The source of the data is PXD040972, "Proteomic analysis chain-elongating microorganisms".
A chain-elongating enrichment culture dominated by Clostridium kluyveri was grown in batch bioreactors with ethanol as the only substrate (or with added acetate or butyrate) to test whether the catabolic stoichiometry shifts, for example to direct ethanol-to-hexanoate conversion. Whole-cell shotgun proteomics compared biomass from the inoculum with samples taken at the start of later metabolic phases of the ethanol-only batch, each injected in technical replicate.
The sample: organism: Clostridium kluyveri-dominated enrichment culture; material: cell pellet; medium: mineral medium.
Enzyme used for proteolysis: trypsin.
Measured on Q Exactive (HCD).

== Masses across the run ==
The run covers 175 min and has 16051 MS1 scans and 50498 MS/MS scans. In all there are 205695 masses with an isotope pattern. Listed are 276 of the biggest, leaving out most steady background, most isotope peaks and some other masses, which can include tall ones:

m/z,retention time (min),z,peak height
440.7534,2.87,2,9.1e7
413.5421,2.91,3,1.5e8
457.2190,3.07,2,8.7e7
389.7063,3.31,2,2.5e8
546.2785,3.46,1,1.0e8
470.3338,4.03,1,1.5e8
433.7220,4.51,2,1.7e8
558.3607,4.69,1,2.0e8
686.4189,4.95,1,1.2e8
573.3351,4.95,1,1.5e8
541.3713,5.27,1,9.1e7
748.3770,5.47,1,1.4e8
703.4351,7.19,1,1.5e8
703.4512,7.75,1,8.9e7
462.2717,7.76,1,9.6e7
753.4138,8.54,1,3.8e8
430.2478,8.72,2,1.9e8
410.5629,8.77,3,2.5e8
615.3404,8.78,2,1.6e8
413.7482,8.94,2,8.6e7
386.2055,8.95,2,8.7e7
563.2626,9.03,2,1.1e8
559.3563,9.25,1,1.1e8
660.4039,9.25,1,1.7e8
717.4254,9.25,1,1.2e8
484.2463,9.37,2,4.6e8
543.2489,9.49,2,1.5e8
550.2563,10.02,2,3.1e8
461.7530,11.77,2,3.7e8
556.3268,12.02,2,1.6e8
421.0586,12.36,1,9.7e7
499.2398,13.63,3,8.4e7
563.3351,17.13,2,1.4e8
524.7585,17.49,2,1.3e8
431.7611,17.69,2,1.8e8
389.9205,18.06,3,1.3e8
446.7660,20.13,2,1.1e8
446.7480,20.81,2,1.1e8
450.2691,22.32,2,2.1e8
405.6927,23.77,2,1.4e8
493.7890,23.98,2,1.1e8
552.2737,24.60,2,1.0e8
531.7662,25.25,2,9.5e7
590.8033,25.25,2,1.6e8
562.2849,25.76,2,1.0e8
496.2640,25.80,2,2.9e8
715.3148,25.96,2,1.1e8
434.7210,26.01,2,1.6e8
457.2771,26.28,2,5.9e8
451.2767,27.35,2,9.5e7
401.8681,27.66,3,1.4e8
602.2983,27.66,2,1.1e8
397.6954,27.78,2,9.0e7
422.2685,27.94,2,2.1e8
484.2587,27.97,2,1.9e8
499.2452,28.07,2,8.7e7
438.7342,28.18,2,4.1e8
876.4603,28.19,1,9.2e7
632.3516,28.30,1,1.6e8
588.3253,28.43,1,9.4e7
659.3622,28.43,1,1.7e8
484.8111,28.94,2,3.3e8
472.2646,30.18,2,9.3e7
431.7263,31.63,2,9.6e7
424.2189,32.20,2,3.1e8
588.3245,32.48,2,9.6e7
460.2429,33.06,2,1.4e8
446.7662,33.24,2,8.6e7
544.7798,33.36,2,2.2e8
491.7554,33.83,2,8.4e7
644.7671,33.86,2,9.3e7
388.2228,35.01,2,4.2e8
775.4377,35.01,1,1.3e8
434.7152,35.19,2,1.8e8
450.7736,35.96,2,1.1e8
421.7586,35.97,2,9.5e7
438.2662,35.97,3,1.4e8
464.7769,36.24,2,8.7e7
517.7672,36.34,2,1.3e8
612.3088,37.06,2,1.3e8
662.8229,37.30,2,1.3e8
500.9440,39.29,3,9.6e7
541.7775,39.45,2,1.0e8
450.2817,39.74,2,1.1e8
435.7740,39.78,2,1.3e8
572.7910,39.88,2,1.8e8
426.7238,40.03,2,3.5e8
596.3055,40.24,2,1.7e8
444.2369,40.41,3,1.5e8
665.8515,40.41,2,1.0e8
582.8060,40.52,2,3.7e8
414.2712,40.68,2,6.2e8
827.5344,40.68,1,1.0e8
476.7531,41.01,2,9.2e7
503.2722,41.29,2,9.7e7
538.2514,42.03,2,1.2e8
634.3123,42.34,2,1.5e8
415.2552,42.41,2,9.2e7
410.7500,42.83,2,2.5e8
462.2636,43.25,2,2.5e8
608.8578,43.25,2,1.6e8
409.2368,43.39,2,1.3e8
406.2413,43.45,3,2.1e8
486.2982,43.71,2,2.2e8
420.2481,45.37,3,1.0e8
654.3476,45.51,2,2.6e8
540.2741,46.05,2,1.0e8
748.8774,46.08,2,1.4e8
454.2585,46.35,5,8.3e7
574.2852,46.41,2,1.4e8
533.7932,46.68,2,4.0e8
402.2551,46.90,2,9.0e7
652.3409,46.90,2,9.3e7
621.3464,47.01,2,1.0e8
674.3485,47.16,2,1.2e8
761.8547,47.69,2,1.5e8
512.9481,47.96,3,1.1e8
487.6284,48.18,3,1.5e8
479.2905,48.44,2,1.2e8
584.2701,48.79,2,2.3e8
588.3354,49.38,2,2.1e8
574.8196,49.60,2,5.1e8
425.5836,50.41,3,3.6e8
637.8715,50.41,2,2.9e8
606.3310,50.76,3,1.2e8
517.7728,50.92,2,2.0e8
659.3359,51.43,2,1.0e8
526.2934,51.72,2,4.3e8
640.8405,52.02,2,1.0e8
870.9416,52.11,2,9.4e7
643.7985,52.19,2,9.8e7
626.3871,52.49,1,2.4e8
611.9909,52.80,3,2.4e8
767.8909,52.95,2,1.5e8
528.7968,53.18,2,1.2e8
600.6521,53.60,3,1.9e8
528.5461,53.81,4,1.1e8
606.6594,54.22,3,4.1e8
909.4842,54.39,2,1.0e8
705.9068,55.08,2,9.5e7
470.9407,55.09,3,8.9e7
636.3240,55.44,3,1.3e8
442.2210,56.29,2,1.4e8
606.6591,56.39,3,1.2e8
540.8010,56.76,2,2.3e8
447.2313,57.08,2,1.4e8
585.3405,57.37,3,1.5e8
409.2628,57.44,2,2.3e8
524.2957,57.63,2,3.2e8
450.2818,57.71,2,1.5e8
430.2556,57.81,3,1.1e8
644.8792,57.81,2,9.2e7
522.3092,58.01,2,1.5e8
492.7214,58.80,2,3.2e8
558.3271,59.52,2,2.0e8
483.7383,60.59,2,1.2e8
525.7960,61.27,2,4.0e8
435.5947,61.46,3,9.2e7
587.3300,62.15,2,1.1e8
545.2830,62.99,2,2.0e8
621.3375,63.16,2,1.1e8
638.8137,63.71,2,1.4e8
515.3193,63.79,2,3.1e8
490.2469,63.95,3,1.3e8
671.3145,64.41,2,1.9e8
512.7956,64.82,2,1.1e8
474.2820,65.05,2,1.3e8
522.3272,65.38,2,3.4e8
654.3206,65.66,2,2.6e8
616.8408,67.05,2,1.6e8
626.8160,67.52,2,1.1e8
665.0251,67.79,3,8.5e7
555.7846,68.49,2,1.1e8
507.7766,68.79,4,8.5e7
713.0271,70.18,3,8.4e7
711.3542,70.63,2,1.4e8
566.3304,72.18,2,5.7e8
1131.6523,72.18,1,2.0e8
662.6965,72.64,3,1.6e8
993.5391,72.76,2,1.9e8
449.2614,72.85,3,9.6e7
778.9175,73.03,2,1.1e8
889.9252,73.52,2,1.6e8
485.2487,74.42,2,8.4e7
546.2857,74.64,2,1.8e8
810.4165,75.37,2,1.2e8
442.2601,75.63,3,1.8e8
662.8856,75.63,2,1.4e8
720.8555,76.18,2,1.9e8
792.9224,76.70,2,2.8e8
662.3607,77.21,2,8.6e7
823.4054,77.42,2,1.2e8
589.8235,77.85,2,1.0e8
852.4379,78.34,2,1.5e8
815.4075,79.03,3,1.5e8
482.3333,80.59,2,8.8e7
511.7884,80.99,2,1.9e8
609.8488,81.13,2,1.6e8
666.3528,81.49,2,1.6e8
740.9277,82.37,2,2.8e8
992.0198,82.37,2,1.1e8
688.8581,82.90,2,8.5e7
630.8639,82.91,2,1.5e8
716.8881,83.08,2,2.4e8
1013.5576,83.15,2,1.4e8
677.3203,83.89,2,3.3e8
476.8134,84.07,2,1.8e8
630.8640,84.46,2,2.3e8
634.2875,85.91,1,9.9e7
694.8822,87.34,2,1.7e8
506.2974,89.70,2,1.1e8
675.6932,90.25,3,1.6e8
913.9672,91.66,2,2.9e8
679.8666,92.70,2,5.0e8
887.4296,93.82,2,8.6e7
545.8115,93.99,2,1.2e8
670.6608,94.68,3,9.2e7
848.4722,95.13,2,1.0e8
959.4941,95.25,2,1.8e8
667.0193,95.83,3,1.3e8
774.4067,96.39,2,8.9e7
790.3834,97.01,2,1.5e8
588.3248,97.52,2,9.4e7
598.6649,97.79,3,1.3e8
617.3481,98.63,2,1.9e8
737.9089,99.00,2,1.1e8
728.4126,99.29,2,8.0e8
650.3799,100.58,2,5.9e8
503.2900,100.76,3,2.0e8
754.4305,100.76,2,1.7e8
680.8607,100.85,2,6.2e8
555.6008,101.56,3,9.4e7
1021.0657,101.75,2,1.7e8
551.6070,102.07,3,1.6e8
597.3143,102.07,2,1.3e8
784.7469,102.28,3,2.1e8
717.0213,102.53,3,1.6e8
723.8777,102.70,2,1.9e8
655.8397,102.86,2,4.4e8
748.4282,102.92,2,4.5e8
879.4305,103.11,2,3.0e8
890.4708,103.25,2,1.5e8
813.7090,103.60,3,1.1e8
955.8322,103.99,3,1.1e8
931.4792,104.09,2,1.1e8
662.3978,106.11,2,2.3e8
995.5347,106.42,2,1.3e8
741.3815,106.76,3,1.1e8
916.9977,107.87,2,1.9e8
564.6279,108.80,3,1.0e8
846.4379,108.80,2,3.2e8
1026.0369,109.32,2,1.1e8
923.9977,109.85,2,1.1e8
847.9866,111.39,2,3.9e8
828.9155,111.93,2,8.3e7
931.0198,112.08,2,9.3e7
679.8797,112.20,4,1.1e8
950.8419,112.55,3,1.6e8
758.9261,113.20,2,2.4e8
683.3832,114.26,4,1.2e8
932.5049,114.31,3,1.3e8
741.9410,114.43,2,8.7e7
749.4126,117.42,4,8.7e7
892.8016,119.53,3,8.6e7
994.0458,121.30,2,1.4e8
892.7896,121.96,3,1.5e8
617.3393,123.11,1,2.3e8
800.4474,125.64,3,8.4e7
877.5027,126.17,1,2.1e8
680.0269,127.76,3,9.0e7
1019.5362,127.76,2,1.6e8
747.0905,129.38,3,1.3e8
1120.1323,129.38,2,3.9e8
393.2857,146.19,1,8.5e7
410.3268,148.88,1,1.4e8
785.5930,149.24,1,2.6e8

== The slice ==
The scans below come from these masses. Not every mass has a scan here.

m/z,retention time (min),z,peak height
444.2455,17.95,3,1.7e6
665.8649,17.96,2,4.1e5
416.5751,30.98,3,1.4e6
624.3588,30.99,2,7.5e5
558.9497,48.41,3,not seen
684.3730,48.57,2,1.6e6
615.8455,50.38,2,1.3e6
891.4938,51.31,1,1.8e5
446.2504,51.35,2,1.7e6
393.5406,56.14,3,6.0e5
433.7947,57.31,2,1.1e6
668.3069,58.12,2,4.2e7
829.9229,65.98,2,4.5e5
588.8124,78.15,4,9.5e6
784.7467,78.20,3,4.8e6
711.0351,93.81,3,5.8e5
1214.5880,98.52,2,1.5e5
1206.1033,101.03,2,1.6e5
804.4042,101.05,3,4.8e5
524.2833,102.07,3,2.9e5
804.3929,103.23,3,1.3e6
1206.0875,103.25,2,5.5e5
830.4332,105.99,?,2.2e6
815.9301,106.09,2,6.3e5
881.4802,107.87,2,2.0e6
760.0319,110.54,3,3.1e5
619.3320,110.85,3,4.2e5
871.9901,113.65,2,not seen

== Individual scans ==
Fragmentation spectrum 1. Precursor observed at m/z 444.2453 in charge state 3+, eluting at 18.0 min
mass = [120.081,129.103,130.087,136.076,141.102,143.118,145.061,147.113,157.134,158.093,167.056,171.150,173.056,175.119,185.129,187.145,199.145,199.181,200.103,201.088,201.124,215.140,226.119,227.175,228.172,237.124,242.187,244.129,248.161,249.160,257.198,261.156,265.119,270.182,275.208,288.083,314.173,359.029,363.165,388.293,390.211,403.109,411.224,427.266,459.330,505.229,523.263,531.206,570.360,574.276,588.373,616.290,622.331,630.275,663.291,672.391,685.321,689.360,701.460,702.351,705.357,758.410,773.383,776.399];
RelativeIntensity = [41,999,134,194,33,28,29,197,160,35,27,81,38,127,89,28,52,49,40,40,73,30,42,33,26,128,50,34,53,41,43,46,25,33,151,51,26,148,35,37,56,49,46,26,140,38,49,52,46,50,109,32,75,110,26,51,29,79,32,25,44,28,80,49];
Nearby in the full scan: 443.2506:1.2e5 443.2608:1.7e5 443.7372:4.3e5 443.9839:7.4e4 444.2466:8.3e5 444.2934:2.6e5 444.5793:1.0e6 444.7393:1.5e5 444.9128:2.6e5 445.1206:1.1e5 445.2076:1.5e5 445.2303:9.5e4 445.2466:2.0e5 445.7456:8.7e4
Candidates, best first:
* VKDGDDLEAIKK (confident, 99%)
What each peak is:
| m/z | ion |
|---|---|
| 129.10 | y1-H2O |
| 130.09 | y1-NH3 |
| 147.11 | y1 |
| 228.17 | b2 |
| 257.20 | y2-H2O |
| 275.21 | y2 |
| 288.08 | internal-DGD |
| 314.17 | internal-LEA |
| 388.29 | y3 |
| 403.11 | internal-DGDD |
| 411.22 | y11^3 |
| 459.33 | y4 |
| 570.36 | y5-H2O |
| 588.37 | y5 |
| 630.28 | b6 |
| 701.46 | y6 |

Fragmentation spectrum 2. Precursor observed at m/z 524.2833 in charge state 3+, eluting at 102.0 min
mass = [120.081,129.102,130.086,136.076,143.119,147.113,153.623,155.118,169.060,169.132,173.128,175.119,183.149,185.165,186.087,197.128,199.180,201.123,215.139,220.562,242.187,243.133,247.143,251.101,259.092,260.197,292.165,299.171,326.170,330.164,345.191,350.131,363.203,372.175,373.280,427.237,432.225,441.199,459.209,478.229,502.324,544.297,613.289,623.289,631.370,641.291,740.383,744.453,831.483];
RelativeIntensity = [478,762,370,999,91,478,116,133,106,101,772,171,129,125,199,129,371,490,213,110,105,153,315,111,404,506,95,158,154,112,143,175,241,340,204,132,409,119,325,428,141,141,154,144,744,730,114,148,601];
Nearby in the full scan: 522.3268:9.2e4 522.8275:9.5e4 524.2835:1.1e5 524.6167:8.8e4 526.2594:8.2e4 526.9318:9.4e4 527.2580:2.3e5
Candidates, best first:
* KYADYVSLEELLK (confident, 99%)
What each peak is:
| m/z | ion |
|---|---|
| 129.10 | y1-H2O |
| 130.09 | y1-NH3 |
| 136.08 | imm. Y |
| 147.11 | y1 |
| 173.13 | internal-SL-CO |
| 201.12 | internal-SL |
| 215.14 | internal-LE-CO |
| 242.19 | y2-H2O |
| 243.13 | internal-LE |
| 259.09 | internal-EE |
| 260.20 | y2 |
| 292.17 | b2 |
| 330.16 | internal-SLE |
| 345.19 | b3-H2O |
| 363.20 | b3 |
| 372.18 | internal-LEE |
| 373.28 | y3 |
| 459.21 | internal-SLEE |
| 478.23 | b4 |
| 502.32 | y4 |
| 623.29 | b5-H2O |
| 631.37 | y5 |
| 641.29 | b5 |
| 744.45 | y6 |
| 831.48 | y7 |

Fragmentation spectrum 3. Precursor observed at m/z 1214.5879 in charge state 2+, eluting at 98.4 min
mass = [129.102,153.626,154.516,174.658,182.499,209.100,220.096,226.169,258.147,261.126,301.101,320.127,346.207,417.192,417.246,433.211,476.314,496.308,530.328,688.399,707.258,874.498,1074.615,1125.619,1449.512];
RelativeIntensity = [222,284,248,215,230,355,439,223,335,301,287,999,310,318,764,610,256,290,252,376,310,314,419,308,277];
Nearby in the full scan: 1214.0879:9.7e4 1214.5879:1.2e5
Candidates, best first:
* TAM[+15.9949]LVN[+0.9840]GQDGYADSLSVASIAAQK with an M+1 precursor (probable, 85%)
* TAM[+15.9949]LVNGQ[+0.9840]DGYADSLSVASIAAQK with an M+1 precursor (unlikely, 5%)
What each peak is for the leading candidate:
| m/z | ion |
|---|---|
| 129.10 | y1-H2O |
| 258.15 | y2-NH3 |
| 261.13 | internal-M[+15.9949]L |
| 320.13 | b3 |
| 346.21 | y3 |
| 417.25 | y4 |
| 433.21 | b4 |
| 530.33 | y5 |
| 688.40 | y7 |
| 874.50 | y9 |
| 1074.62 | y11 |

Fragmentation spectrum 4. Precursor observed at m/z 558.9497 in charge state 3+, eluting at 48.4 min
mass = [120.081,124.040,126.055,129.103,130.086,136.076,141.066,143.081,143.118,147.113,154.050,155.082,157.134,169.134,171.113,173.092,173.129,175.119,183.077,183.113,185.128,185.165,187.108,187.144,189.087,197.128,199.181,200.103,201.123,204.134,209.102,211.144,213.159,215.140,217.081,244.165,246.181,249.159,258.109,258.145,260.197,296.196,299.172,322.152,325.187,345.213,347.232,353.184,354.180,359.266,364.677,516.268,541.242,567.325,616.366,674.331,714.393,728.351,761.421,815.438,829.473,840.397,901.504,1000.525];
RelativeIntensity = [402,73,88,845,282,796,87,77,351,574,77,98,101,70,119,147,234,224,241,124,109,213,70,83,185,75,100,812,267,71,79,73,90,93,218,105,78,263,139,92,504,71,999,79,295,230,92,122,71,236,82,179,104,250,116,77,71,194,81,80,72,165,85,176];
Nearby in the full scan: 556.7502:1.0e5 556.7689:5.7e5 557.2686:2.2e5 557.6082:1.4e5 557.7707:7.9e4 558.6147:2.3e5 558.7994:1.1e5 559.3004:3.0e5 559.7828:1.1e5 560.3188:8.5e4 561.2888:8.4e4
Candidates, best first:
* EAGIVGM[+15.9949]GGATFPSHVK with an M+1 precursor (probable, 90%)
What each peak is:
| m/z | ion |
|---|---|
| 120.08 | imm. F |
| 129.10 | y1-H2O |
| 130.09 | y1-NH3 |
| 147.11 | y1 |
| 173.09 | a2 |
| 183.08 | b2-H2O |
| 246.18 | y2 |
| 258.11 | b3 |
| 322.15 | internal-PSH |
| 353.18 | b4-H2O |
| 567.33 | y5 |
| 714.39 | y6 |
| 815.44 | y7 |
| 1000.53 | y10 |

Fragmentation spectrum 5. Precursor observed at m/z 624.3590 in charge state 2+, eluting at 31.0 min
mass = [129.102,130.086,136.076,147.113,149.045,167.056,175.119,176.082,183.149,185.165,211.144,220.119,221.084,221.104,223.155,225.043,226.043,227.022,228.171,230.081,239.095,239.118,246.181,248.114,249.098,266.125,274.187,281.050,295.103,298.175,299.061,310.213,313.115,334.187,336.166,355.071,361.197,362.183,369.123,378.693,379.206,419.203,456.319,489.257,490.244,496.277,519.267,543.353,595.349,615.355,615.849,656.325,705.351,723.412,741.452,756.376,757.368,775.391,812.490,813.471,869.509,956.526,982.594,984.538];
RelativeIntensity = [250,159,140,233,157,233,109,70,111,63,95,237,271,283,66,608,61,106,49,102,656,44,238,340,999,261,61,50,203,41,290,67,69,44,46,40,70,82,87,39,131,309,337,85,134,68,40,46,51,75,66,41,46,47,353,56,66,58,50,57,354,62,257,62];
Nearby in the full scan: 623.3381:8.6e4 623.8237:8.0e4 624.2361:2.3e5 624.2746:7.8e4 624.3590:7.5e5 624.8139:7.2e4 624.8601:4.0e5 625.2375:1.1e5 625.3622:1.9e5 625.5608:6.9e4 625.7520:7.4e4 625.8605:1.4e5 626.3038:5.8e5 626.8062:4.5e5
Candidates, best first:
* QHIGAPTSPIVK (confident, 99%)
What each peak is:
| m/z | ion |
|---|---|
| 129.10 | y1-H2O |
| 130.09 | y1-NH3 |
| 147.11 | y1 |
| 183.15 | internal-PI-CO |
| 211.14 | internal-PI |
| 228.17 | y2-H2O |
| 246.18 | y2 |
| 248.11 | b2-H2O |
| 249.10 | b2-NH3 |
| 266.13 | b2 |
| 298.18 | internal-SPI |
| 310.21 | internal-PIV |
| 361.20 | b3-H2O |
| 362.18 | b3-NH3 |
| 379.21 | b3 |
| 419.20 | b4-NH3 |
| 456.32 | y4 |
| 489.26 | b5-H2O |
| 490.24 | b5-NH3 |
| 496.28 | internal-PTSPI |
| 543.35 | y5 |
| 595.35 | internal-PTSPIV |
| 615.36 | precursor-H2O^2 |
| 615.85 | precursor-NH3^2 |
| 741.45 | y7 |
| 812.49 | y8 |
| 869.51 | y9 |
| 982.59 | y10 |

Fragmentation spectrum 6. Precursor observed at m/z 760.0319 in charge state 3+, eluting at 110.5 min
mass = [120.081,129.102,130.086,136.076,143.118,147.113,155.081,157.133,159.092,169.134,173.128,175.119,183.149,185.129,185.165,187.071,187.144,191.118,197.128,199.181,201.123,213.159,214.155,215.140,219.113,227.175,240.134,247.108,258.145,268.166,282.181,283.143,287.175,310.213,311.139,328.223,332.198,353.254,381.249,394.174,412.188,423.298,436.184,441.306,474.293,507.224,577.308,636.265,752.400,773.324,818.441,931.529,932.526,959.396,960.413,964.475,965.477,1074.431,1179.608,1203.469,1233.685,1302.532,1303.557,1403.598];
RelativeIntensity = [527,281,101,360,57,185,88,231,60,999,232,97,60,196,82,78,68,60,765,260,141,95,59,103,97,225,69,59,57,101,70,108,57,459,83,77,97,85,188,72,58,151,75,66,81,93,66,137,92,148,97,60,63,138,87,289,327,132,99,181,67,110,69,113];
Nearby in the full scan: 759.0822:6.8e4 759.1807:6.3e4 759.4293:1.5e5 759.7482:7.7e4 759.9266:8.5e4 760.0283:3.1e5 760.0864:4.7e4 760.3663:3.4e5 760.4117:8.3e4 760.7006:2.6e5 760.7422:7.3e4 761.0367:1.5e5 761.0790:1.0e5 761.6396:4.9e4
Candidates, best first:
* LAPVLAFYTVEDWHEAC[+57.0215]EK (confident, 99%)
What each peak is:
| m/z | ion |
|---|---|
| 120.08 | imm. F |
| 129.10 | y1-H2O |
| 130.09 | y1-NH3 |
| 136.08 | imm. Y |
| 147.11 | y1 |
| 157.13 | a2 |
| 159.09 | imm. W |
| 185.13 | b2 |
| 258.15 | y2-H2O |
| 268.17 | internal-APV |
| 282.18 | b3 |
| 310.21 | internal-PVL |
| 332.20 | internal-LAF |
| 353.25 | a4 |
| 381.25 | b4 |
| 394.17 | internal-FYT-H2O |
| 412.19 | internal-FYT |
| 436.18 | y3 |
| 507.22 | y4 |
| 636.27 | y5 |
| 773.32 | y6 |
| 959.40 | y7 |
| 1074.43 | y8 |
| 1203.47 | y9 |
| 1302.53 | y10 |
| 1403.60 | y11 |

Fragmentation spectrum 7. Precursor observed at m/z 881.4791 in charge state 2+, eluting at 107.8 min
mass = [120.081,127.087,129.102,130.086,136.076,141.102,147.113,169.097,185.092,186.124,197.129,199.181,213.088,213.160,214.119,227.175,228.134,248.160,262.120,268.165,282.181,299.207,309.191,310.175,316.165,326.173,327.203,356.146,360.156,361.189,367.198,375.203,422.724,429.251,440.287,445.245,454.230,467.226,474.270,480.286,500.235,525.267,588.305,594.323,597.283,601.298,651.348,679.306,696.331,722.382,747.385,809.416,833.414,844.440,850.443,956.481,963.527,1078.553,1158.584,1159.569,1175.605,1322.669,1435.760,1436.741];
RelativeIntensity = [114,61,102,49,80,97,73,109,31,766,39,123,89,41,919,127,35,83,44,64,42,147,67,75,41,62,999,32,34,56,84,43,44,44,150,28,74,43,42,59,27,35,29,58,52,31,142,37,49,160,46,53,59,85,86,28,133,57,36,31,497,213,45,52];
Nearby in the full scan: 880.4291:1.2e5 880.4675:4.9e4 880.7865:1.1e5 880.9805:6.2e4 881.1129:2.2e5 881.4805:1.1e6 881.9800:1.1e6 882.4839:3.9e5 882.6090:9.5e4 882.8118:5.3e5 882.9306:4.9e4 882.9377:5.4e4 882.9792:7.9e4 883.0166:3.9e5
Candidates, best first:
* NVLIFPDIQAGNIGYK (confident, 99%)
What each peak is:
| m/z | ion |
|---|---|
| 120.08 | imm. F |
| 129.10 | y1-H2O |
| 130.09 | y1-NH3 |
| 136.08 | imm. Y |
| 147.11 | y1 |
| 185.09 | internal-PD-CO |
| 186.12 | a2 |
| 199.18 | internal-LI-CO |
| 213.09 | internal-PD |
| 213.16 | internal-VL |
| 214.12 | b2 |
| 227.18 | internal-LI |
| 228.13 | internal-NI |
| 299.21 | a3 |
| 309.19 | b3-H2O |
| 310.18 | y2 |
| 326.17 | internal-PDI |
| 327.20 | b3 |
| 360.16 | internal-FPD |
| 367.20 | y3 |
| 440.29 | b4 |
| 454.23 | internal-PDIQ |
| 480.29 | y4 |
| 525.27 | internal-PDIQA |
| 588.31 | y11^2 |
| 594.32 | y5 |
| 651.35 | y6 |
| 722.38 | y7 |
| 833.41 | y8-NH3 |
| 850.44 | y8 |
| 963.53 | y9 |
| 1078.55 | y10 |
| 1158.58 | y11-NH3 |
| 1175.61 | y11 |
| 1322.67 | y12 |
| 1435.76 | y13 |

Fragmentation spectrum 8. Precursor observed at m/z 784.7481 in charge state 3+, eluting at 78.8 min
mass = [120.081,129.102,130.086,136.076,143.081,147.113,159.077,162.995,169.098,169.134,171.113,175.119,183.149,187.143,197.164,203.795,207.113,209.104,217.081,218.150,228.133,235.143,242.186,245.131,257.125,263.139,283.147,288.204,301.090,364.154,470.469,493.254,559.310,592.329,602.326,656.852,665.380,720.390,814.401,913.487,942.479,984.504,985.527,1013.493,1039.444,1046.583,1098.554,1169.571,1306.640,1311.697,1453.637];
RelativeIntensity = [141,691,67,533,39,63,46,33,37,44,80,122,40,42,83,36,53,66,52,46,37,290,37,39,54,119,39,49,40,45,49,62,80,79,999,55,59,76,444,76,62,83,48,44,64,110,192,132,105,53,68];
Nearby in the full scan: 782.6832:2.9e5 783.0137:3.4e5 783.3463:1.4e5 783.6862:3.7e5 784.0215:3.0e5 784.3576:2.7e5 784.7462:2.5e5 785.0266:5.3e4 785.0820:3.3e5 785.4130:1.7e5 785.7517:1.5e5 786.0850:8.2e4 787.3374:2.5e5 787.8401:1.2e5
Candidates, best first:
* KLSFETLQVHAGQVPDPTTGAR (probable, 90%)
What each peak is:
| m/z | ion |
|---|---|
| 120.08 | imm. F |
| 159.08 | internal-TG |
| 175.12 | y1 |
| 209.10 | internal-HA |
| 228.13 | internal-QV |
| 242.19 | b2 |
| 257.13 | internal-AGQ |
| 592.33 | b10^2 |
| 602.33 | y6 |
| 720.39 | b13^2 |
| 814.40 | y8 |
| 913.49 | y9 |
| 1046.58 | b9 |
| 1098.55 | y11 |
| 1169.57 | y12 |
| 1306.64 | y13 |
| 1311.70 | b12 |

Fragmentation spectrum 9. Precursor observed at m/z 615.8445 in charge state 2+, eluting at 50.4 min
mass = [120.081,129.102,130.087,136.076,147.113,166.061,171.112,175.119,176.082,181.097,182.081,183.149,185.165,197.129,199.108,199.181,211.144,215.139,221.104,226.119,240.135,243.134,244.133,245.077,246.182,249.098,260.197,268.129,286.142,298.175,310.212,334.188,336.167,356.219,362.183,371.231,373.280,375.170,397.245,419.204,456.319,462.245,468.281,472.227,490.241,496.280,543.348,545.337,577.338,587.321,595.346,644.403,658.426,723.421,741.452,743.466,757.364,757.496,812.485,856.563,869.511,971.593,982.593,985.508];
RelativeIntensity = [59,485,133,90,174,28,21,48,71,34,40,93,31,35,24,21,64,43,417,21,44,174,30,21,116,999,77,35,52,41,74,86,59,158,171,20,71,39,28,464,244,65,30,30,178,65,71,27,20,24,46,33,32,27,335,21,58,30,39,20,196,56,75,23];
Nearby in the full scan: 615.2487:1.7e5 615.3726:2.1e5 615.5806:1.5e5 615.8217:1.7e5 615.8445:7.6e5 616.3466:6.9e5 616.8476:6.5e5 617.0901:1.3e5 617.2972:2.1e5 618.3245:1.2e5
Compared with scan 5, this peptide measures about 17.03 Da lighter. The peaks in common include that scan's y1, y2, y4, y5, y7, y8, y9 and y10. Moved by the same mass: that scan's b2 to 249.10, b3 to 362.18.
Candidates, best first:
* [-17.0265]-QHIGAPTSPIVK (confident, 99%)
What each peak is:
| m/z | ion |
|---|---|
| 129.10 | y1-H2O |
| 130.09 | y1-NH3 |
| 147.11 | y1 |
| 171.11 | internal-IG |
| 181.10 | internal-PT-H2O |
| 183.15 | internal-PI-CO |
| 199.11 | internal-PT |
| 211.14 | internal-PI |
| 221.10 | a2 |
| 226.12 | internal-GAP |
| 246.18 | y2 |
| 249.10 | b2 |
| 268.13 | internal-PTS-H2O |
| 286.14 | internal-PTS |
| 298.18 | internal-SPI |
| 310.21 | internal-PIV |
| 334.19 | a3 |
| 362.18 | b3 |
| 371.23 | y7^2 |
| 397.25 | internal-SPIV |
| 419.20 | b4 |
| 456.32 | y4 |
| 462.25 | a5 |
| 472.23 | b5-H2O |
| 490.24 | b5 |
| 496.28 | internal-PTSPI |
| 543.35 | y5 |
| 595.35 | internal-PTSPIV |
| 644.40 | y6 |
| 741.45 | y7 |
| 757.36 | b8-H2O |
| 812.49 | y8 |
| 869.51 | y9 |
| 982.59 | y10 |
| 985.51 | b10 |

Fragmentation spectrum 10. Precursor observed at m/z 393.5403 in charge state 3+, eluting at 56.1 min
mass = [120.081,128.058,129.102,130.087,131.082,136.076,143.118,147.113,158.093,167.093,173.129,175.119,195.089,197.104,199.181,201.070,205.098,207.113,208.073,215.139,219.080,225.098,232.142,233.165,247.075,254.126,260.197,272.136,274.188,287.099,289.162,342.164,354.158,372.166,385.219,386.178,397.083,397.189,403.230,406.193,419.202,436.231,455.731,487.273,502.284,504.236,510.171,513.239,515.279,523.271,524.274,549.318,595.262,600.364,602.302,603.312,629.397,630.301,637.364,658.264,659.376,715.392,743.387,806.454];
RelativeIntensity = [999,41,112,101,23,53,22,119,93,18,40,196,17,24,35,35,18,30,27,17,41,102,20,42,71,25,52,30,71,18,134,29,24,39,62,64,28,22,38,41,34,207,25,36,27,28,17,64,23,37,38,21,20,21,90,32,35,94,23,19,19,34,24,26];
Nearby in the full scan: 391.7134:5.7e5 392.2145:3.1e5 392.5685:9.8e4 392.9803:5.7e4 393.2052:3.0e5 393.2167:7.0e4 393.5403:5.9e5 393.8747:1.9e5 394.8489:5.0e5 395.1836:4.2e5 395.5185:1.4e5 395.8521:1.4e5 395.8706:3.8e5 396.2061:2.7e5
Candidates, best first:
* FSHFGDNLLK with an M+1 precursor (possible, 45%)
* something unlisted (possible, 55%)
What each peak is:
| m/z | ion |
|---|---|
| 120.08 | imm. F |
| 129.10 | y1-H2O |
| 130.09 | y1-NH3 |
| 147.11 | y1 |
| 207.11 | a2 |
| 260.20 | y2 |
| 287.10 | internal-GDN |
| 354.16 | b3-H2O |
| 372.17 | b3 |
| 659.38 | y6 |
| 806.45 | y7 |

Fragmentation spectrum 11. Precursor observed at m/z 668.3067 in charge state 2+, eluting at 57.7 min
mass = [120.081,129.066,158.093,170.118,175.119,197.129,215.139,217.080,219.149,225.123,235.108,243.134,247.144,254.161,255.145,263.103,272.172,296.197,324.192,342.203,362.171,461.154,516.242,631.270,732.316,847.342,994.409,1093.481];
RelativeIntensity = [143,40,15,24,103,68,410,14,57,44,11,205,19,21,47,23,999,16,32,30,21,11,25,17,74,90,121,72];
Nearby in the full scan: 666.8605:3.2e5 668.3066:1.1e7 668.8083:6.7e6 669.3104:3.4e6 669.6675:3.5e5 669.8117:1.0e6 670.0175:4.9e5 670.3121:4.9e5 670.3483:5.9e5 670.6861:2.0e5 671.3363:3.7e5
Candidates, best first:
* E[+14.0157]VVFDTDEDPR (probable, 90%)
What each peak is:
| m/z | ion |
|---|---|
| 120.08 | imm. F |
| 158.09 | y1-NH3 |
| 175.12 | y1 |
| 215.14 | a2 |
| 217.08 | internal-DT |
| 219.15 | internal-VF-CO |
| 225.12 | b2-H2O |
| 235.11 | internal-FD-CO |
| 243.13 | b2 |
| 247.14 | internal-VF |
| 254.16 | y2-H2O |
| 255.15 | y2-NH3 |
| 263.10 | internal-FD |
| 272.17 | y2 |
| 324.19 | b3-H2O |
| 342.20 | b3 |
| 362.17 | internal-VFD |
| 461.15 | internal-DTDE |
| 516.24 | y4 |
| 631.27 | y5 |
| 732.32 | y6 |
| 847.34 | y7 |
| 994.41 | y8 |
| 1093.48 | y9 |

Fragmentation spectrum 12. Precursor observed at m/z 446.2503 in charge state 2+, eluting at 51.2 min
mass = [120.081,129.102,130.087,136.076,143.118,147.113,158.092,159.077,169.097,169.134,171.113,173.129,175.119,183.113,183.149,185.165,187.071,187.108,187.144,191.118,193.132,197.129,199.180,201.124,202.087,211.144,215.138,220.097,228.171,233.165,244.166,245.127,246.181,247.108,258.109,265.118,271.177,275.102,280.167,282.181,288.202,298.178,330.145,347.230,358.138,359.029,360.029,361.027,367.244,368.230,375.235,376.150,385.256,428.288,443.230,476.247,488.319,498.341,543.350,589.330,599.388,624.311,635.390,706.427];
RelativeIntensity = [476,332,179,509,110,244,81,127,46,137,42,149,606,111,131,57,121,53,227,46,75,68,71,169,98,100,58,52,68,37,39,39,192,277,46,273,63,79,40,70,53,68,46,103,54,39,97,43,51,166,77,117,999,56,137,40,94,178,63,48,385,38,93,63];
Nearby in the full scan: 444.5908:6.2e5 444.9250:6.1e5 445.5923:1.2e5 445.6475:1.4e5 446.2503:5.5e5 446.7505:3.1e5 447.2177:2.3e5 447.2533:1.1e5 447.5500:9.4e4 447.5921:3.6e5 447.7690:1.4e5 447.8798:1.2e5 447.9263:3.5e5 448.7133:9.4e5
Candidates, best first:
* EYTLPIR (probable, 95%)
What each peak is:
| m/z | ion |
|---|---|
| 136.08 | imm. Y |
| 158.09 | y1-NH3 |
| 175.12 | y1 |
| 265.12 | a2 |
| 271.18 | y2-NH3 |
| 275.10 | b2-H2O |
| 288.20 | y2 |
| 367.24 | y3-H2O |
| 368.23 | y3-NH3 |
| 376.15 | b3-H2O |
| 385.26 | y3 |
| 498.34 | y4 |
| 599.39 | y5 |

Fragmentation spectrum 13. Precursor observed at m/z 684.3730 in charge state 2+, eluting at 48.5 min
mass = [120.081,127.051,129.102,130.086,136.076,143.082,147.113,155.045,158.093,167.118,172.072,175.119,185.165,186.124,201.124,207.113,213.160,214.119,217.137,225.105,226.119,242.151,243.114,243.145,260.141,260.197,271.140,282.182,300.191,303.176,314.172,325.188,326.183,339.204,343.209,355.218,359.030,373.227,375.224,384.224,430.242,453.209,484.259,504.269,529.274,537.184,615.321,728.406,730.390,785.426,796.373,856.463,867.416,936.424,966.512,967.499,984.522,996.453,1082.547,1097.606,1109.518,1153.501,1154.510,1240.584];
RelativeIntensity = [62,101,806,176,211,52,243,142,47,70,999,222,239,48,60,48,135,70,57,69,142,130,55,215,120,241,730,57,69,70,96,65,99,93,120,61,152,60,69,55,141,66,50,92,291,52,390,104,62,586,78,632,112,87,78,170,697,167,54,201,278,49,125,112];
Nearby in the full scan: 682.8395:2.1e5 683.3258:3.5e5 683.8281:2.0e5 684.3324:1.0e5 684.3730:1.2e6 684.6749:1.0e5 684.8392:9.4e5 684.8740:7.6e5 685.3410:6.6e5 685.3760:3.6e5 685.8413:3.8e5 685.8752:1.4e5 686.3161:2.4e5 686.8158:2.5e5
Candidates, best first:
* GNVIQAGLGQSPAR (confident, 99%)
What each peak is:
| m/z | ion |
|---|---|
| 155.05 | b2-NH3 |
| 158.09 | y1-NH3 |
| 172.07 | b2 |
| 175.12 | y1 |
| 185.17 | internal-VI-CO |
| 186.12 | internal-NV-CO |
| 213.16 | internal-VI |
| 214.12 | internal-NV |
| 242.15 | internal-IQ |
| 243.15 | a3 |
| 271.14 | b3 |
| 326.18 | y3-NH3 |
| 343.21 | y3 |
| 384.22 | b4 |
| 430.24 | y4 |
| 615.32 | y6 |
| 728.41 | y7 |
| 785.43 | y8 |
| 856.46 | y9 |
| 966.51 | y10-H2O |
| 967.50 | y10-NH3 |
| 984.52 | y10 |
| 1097.61 | y11 |

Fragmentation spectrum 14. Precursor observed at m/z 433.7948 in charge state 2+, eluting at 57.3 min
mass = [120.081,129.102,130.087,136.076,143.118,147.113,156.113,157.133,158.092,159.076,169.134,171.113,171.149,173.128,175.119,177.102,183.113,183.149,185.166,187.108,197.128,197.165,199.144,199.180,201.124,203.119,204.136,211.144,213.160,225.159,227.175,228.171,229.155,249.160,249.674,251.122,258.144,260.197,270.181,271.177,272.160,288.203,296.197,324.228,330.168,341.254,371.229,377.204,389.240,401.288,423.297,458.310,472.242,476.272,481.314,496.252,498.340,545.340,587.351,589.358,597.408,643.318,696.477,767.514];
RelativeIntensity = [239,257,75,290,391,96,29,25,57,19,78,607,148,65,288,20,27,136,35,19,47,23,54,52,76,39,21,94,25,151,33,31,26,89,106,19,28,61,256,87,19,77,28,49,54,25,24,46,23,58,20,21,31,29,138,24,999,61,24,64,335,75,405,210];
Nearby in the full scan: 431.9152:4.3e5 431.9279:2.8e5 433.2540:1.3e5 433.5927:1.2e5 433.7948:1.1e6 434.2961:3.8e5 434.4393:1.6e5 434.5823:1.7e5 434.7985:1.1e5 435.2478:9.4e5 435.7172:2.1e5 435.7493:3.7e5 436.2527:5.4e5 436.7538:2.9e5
Candidates, best first:
* VAVVPILR (confident, 99%)
What each peak is:
| m/z | ion |
|---|---|
| 143.12 | a2 |
| 158.09 | y1-NH3 |
| 169.13 | internal-VP-CO |
| 171.11 | b2 |
| 171.15 | internal-VV-CO |
| 175.12 | y1 |
| 183.15 | internal-PI-CO |
| 197.13 | internal-VP |
| 199.14 | internal-VV |
| 199.18 | internal-IL-CO |
| 211.14 | internal-PI |
| 227.18 | internal-IL |
| 249.67 | y4^2 |
| 270.18 | b3 |
| 271.18 | y2-NH3 |
| 288.20 | y2 |
| 296.20 | internal-VVP |
| 324.23 | internal-PIL |
| 401.29 | y3 |
| 423.30 | internal-VPIL |
| 481.31 | y4-NH3 |
| 498.34 | y4 |
| 597.41 | y5 |
| 696.48 | y6 |
| 767.51 | y7 |

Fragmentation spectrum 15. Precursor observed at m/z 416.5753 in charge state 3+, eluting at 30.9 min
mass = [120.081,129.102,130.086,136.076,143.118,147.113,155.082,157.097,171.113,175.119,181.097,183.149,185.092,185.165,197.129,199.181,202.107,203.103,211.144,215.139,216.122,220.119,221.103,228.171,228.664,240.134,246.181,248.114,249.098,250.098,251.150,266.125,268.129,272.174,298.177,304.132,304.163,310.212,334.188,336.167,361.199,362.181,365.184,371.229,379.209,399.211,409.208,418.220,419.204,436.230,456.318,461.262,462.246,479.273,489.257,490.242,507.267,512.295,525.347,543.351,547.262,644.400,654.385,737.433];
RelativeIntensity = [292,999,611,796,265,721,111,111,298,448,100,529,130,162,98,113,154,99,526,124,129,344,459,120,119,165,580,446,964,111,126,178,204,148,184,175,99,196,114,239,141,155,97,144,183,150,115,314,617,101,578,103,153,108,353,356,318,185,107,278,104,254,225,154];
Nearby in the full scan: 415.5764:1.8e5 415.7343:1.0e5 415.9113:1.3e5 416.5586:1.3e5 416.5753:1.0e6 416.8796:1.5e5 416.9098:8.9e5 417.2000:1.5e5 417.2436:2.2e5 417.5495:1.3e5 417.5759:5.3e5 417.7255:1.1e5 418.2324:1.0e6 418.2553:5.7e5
Same neutral mass as scan 5, at another charge and at about the same time. The peaks in common include scan 5's b2, b3, y1, y2, y4 and y5.
Candidates, best first:
* QHIGAPTSPIVK (confident, 99%)
What each peak is:
| m/z | ion |
|---|---|
| 129.10 | y1-H2O |
| 130.09 | y1-NH3 |
| 143.12 | internal-IG-CO |
| 147.11 | y1 |
| 157.10 | internal-SP-CO |
| 171.11 | internal-IG |
| 183.15 | internal-PI-CO |
| 185.09 | internal-SP |
| 211.14 | internal-PI |
| 228.17 | y2-H2O |
| 228.66 | y4^2 |
| 246.18 | y2 |
| 248.11 | b2-H2O |
| 249.10 | b2-NH3 |
| 251.15 | internal-HI |
| 266.13 | b2 |
| 298.18 | internal-SPI |
| 310.21 | internal-PIV |
| 361.20 | b3-H2O |
| 362.18 | b3-NH3 |
| 371.23 | y7^2 |
| 379.21 | b3 |
| 418.22 | b4-H2O |
| 419.20 | b4-NH3 |
| 436.23 | b4 |
| 456.32 | y4 |
| 479.27 | a5 |
| 489.26 | b5-H2O |
| 490.24 | b5-NH3 |
| 507.27 | b5 |
| 543.35 | y5 |
| 644.40 | y6 |

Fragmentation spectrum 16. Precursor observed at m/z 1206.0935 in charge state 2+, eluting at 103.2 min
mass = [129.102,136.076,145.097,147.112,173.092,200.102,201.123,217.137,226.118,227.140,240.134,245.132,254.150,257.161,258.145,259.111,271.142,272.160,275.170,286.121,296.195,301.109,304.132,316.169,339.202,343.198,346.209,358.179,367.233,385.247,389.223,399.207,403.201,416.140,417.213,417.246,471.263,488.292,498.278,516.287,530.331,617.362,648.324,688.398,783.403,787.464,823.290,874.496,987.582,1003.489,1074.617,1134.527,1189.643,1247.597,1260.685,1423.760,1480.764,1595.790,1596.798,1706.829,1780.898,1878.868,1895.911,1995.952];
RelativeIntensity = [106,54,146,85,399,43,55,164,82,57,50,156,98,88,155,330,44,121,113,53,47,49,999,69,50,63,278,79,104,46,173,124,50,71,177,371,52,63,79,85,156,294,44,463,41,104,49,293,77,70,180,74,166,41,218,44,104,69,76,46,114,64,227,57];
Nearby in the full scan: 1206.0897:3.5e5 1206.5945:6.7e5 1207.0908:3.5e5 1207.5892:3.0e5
Candidates, best first:
* TAMLVN[+0.9840]GQDGYADSLSVASIAAQK (probable, 95%)
What each peak is:
| m/z | ion |
|---|---|
| 129.10 | y1-H2O |
| 136.08 | imm. Y |
| 145.10 | a2 |
| 147.11 | y1 |
| 173.09 | b2 |
| 200.10 | internal-AQ |
| 201.12 | internal-SL |
| 217.14 | internal-ML-CO |
| 245.13 | internal-ML |
| 254.15 | internal-ASI-H2O |
| 257.16 | y2-H2O |
| 258.15 | y2-NH3 |
| 271.14 | internal-AAQ |
| 272.16 | internal-ASI |
| 275.17 | y2 |
| 286.12 | b3-H2O |
| 304.13 | b3 |
| 316.17 | internal-AML |
| 343.20 | internal-ASIA |
| 346.21 | y3 |
| 389.22 | a4 |
| 399.21 | b4-H2O |
| 416.14 | internal-N[+0.9840]GQD |
| 417.21 | b4 |
| 417.25 | y4 |
| 488.29 | a5 |
| 498.28 | b5-H2O |
| 516.29 | b5 |
| 530.33 | y5 |
| 617.36 | y6 |
| 688.40 | y7 |
| 787.46 | y8 |
| 874.50 | y9 |
| 987.58 | y10 |
| 1074.62 | y11 |
| 1189.64 | y12 |
| 1260.69 | y13 |
| 1423.76 | y14 |
| 1480.76 | y15 |
| 1595.79 | y16 |
| 1596.80 | y16 iso1 |
| 1706.83 | y17-NH3 |
| 1878.87 | y19-NH3 |
| 1895.91 | y19 |

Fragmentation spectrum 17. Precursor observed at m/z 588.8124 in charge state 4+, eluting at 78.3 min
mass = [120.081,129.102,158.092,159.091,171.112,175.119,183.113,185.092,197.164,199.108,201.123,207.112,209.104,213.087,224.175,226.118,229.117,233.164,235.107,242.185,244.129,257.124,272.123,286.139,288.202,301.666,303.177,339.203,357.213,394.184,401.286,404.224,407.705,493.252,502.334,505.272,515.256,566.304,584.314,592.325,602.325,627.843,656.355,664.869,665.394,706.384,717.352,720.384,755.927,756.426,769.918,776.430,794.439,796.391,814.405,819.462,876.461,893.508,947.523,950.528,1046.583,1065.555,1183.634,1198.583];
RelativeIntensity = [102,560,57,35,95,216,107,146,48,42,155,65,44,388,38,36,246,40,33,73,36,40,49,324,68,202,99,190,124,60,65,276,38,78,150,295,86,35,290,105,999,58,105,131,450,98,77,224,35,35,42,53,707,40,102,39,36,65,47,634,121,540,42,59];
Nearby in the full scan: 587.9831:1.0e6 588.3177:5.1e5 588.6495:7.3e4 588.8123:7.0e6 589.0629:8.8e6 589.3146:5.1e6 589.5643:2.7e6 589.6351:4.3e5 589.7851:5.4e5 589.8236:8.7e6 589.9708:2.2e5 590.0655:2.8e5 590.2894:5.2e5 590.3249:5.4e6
Same neutral mass as scan 8, at another charge and at about the same time. The peaks in common include scan 8's b2, b9, b10^2, b13^2, y1, y6 and y8.
Candidates, best first:
* KLSFETLQVHAGQVPDPTTGAR (confident, 99%)
What each peak is:
| m/z | ion |
|---|---|
| 120.08 | imm. F |
| 158.09 | y1-NH3 |
| 175.12 | y1 |
| 224.18 | b2-H2O |
| 242.19 | b2 |
| 257.12 | internal-AGQ |
| 301.67 | y6^2 |
| 303.18 | y3 |
| 394.18 | internal-HAGQ |
| 404.22 | y4 |
| 407.71 | y8^2 |
| 505.27 | y5 |
| 584.31 | b16^3 |
| 592.33 | b10^2 |
| 602.33 | y6 |
| 627.84 | b11^2 |
| 656.36 | b12^2 |
| 717.35 | y7 |
| 720.38 | b13^2 |
| 769.92 | b14^2 |
| 796.39 | y8-H2O |
| 814.41 | y8 |
| 819.46 | b7 |
| 947.52 | b8 |
| 1046.58 | b9 |
| 1183.63 | b10 |

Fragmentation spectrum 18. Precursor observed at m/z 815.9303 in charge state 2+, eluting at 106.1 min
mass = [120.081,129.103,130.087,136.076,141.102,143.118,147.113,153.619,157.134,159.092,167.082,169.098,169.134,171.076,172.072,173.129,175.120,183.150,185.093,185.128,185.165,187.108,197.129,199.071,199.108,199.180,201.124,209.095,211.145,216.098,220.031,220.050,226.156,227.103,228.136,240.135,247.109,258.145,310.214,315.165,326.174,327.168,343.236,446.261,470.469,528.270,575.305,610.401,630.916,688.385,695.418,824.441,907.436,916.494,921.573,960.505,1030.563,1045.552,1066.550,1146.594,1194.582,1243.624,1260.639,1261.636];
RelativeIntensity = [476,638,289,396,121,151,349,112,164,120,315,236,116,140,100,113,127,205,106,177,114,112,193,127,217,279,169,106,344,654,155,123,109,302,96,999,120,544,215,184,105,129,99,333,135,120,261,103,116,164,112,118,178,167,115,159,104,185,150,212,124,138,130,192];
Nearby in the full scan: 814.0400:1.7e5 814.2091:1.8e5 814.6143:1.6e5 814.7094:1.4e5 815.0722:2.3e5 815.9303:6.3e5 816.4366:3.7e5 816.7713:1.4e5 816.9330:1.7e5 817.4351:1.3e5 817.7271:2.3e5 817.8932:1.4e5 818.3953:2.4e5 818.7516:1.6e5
Candidates, best first:
* GSLINTEDLIEGIEK (confident, 99%)
What each peak is:
| m/z | ion |
|---|---|
| 129.10 | y1-H2O |
| 130.09 | y1-NH3 |
| 147.11 | y1 |
| 240.14 | b3-H2O |
| 258.15 | b3 |
| 446.26 | y4 |
| 575.31 | y5 |
| 688.39 | y6 |
| 916.49 | y8 |
| 1045.55 | y9 |
| 1146.59 | y10 |
| 1243.62 | y11-NH3 |
| 1260.64 | y11 |
| 1261.64 | y11 iso1 |

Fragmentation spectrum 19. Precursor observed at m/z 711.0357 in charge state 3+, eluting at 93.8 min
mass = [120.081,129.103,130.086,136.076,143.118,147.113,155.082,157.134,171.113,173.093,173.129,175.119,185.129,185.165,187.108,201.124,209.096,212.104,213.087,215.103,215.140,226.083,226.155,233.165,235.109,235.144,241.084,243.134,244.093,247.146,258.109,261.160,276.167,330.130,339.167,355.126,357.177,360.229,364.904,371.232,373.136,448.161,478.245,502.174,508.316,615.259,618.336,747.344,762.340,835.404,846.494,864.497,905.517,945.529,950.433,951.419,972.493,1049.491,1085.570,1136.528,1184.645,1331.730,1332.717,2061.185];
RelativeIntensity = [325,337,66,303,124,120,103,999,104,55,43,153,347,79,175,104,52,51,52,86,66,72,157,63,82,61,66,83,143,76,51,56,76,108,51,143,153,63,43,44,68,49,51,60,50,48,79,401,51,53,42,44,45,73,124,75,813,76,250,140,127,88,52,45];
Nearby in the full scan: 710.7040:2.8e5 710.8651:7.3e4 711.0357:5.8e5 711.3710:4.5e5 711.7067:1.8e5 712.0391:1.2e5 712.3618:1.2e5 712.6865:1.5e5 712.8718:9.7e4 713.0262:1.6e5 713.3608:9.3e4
Candidates, best first:
* AIEENELFVIPKPMSQER with an M+1 precursor (probable, 90%)
What each peak is:
| m/z | ion |
|---|---|
| 120.08 | imm. F |
| 157.13 | a2 |
| 175.12 | y1 |
| 185.13 | b2 |
| 215.14 | internal-IE-CO |
| 226.08 | internal-EN-H2O |
| 226.16 | internal-PK |
| 233.17 | internal-LF-CO |
| 243.13 | internal-IE |
| 244.09 | internal-EN |
| 247.15 | internal-FV |
| 258.11 | internal-QE |
| 261.16 | internal-LF |
| 339.17 | internal-NEL-H2O |
| 355.13 | internal-EEN-H2O |
| 357.18 | internal-NEL |
| 360.23 | internal-LFV |
| 373.14 | internal-EEN |
| 502.17 | internal-EENE |
| 747.34 | y6 |
| 972.49 | y8 |
| 1085.57 | y9 |
| 1184.65 | y10 |
| 1331.73 | y11 |

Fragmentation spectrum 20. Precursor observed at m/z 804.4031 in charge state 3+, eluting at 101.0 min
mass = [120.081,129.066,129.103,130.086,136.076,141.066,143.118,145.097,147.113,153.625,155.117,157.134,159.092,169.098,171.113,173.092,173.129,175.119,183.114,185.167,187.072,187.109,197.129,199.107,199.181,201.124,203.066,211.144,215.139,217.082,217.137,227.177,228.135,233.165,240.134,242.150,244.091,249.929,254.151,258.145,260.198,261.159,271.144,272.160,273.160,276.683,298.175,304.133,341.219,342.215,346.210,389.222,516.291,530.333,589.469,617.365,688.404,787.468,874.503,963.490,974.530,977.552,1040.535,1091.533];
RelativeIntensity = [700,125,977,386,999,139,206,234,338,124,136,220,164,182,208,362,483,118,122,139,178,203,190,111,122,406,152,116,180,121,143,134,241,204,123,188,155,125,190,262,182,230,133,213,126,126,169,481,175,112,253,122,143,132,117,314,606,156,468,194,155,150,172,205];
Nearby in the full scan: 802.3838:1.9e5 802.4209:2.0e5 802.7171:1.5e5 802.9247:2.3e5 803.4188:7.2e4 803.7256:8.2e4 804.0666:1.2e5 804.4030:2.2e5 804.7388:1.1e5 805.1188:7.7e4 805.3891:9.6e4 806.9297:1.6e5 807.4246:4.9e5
Candidates, best first:
* TAMLVNGQDGYADSLSVASIAAQK with an M+1 precursor (probable, 85%)
* something unlisted (unlikely, 15%)
What each peak is:
| m/z | ion |
|---|---|
| 129.10 | y1-H2O |
| 130.09 | y1-NH3 |
| 136.08 | imm. Y |
| 145.10 | a2 |
| 147.11 | y1 |
| 173.09 | b2 |
| 254.15 | internal-ASI-H2O |
| 258.15 | y2-NH3 |
| 271.14 | internal-VNG |
| 272.16 | internal-ASI |
| 304.13 | b3 |
| 346.21 | y3 |
| 516.29 | b5 |
| 530.33 | y5 |
| 617.37 | y6 |
| 688.40 | y7 |
| 787.47 | y8 |
| 874.50 | y9 |

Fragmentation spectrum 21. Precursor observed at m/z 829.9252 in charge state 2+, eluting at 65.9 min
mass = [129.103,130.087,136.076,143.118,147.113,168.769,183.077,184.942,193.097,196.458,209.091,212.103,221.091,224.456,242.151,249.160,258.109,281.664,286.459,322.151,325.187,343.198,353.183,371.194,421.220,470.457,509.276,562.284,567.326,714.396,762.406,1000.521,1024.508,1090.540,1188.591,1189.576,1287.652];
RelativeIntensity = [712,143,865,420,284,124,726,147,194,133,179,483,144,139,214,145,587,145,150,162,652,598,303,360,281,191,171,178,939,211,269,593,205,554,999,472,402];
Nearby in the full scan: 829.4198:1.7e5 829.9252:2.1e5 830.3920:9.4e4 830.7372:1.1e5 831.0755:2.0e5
Candidates, best first:
* EAGIVGMGGATFPSHVK with an M+1 precursor (probable, 90%)
What each peak is:
| m/z | ion |
|---|---|
| 129.10 | y1-H2O |
| 130.09 | y1-NH3 |
| 147.11 | y1 |
| 183.08 | b2-H2O |
| 242.15 | internal-AGI |
| 258.11 | b3 |
| 322.15 | internal-PSH |
| 343.20 | a4 |
| 353.18 | b4-H2O |
| 371.19 | b4 |
| 421.22 | internal-PSHV |
| 509.28 | b6-H2O |
| 567.33 | y5 |
| 714.40 | y6 |
| 1000.52 | y10 |
| 1287.65 | y13 |

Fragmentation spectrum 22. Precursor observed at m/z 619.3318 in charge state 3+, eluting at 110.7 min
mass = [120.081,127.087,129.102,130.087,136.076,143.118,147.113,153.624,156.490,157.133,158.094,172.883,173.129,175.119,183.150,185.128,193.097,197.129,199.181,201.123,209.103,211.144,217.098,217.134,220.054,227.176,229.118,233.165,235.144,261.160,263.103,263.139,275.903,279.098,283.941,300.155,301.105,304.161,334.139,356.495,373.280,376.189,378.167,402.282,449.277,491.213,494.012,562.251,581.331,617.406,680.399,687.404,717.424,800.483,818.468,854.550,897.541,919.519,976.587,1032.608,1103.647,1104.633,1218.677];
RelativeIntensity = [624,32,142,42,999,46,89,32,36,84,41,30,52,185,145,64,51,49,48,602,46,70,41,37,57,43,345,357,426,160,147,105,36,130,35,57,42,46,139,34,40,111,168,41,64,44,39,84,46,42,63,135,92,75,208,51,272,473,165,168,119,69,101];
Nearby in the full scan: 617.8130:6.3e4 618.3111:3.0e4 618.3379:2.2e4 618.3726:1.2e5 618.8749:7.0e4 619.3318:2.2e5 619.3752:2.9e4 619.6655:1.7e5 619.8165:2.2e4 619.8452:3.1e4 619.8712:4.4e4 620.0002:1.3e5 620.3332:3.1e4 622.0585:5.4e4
Candidates, best first:
* VYDLFDAITTVSEVKR (confident, 99%)
What each peak is:
| m/z | ion |
|---|---|
| 120.08 | imm. F |
| 136.08 | imm. Y |
| 157.13 | internal-AI-CO |
| 158.09 | y1-NH3 |
| 173.13 | internal-TV-CO |
| 175.12 | y1 |
| 185.13 | internal-AI |
| 201.12 | internal-TV |
| 229.12 | internal-DL |
| 233.17 | internal-LF-CO |
| 235.14 | a2 |
| 261.16 | internal-LF |
| 263.10 | internal-FD |
| 263.14 | b2 |
| 279.10 | internal-YD |
| 300.16 | internal-DAI |
| 334.14 | internal-FDA |
| 376.19 | internal-DLF |
| 378.17 | b3 |
| 402.28 | y3 |
| 491.21 | internal-DLFD |
| 717.42 | y6 |
| 818.47 | y7 |
| 919.52 | y8 |
| 1032.61 | y9 |
| 1103.65 | y10 |
| 1218.68 | y11 |

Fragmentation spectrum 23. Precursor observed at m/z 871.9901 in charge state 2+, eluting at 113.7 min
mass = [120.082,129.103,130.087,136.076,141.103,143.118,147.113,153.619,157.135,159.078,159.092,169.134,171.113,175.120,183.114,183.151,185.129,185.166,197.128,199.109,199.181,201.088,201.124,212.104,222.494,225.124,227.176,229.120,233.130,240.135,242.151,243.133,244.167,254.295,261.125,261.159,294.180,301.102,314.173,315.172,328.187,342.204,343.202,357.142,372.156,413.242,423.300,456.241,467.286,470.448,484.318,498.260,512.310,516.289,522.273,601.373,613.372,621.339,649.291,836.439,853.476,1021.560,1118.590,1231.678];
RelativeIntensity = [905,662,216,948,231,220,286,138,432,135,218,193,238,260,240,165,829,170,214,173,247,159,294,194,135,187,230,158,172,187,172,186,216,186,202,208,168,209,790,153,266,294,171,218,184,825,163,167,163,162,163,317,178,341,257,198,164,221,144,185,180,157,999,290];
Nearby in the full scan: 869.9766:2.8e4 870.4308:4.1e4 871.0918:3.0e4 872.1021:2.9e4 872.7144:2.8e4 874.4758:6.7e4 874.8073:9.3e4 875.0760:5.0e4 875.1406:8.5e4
Candidates, best first:
* ALEVVLPTGEIVNFGGK (probable, 95%)
What each peak is:
| m/z | ion |
|---|---|
| 120.08 | imm. F |
| 129.10 | y1-H2O |
| 130.09 | y1-NH3 |
| 147.11 | y1 |
| 157.14 | a2 |
| 185.13 | b2 |
| 261.16 | y3 |
| 314.17 | b3 |
| 328.19 | internal-EVV |
| 342.20 | internal-LEV |
| 413.24 | b4 |
| 484.32 | a5 |
| 498.26 | internal-PTGEI |
| 512.31 | b5 |
| 522.27 | y5 |
| 621.34 | y6 |
| 1118.59 | y11 |
| 1231.68 | y12 |

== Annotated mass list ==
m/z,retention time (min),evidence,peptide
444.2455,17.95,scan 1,VKDGDDLEAIKK
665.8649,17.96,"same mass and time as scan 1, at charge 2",VKDGDDLEAIKK
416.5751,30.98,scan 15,QHIGAPTSPIVK
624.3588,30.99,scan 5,QHIGAPTSPIVK
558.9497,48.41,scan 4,EAGIVGM[+15.9949]GGATFPSHVK with an M+1 precursor
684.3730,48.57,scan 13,GNVIQAGLGQSPAR
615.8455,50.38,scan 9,[-17.0265]-QHIGAPTSPIVK
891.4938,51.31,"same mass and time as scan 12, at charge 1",EYTLPIR
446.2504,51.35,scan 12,EYTLPIR
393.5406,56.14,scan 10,FSHFGDNLLK with an M+1 precursor (only a guess)
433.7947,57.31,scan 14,VAVVPILR
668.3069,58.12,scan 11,E[+14.0157]VVFDTDEDPR
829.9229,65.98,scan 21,EAGIVGMGGATFPSHVK with an M+1 precursor
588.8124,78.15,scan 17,KLSFETLQVHAGQVPDPTTGAR
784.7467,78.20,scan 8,KLSFETLQVHAGQVPDPTTGAR
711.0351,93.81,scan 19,AIEENELFVIPKPMSQER with an M+1 precursor
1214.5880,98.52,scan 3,TAM[+15.9949]LVN[+0.9840]GQDGYADSLSVASIAAQK with an M+1 precursor
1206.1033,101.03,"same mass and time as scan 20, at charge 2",TAMLVNGQDGYADSLSVASIAAQK with an M+1 precursor
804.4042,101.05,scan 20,TAMLVNGQDGYADSLSVASIAAQK with an M+1 precursor
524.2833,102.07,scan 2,KYADYVSLEELLK
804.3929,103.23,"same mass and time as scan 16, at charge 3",TAMLVN[+0.9840]GQDGYADSLSVASIAAQK
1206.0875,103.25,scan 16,TAMLVN[+0.9840]GQDGYADSLSVASIAAQK
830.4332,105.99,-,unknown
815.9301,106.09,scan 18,GSLINTEDLIEGIEK
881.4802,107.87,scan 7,NVLIFPDIQAGNIGYK
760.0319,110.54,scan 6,LAPVLAFYTVEDWHEAC[+57.0215]EK
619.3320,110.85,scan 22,VYDLFDAITTVSEVKR
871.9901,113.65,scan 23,ALEVVLPTGEIVNFGGK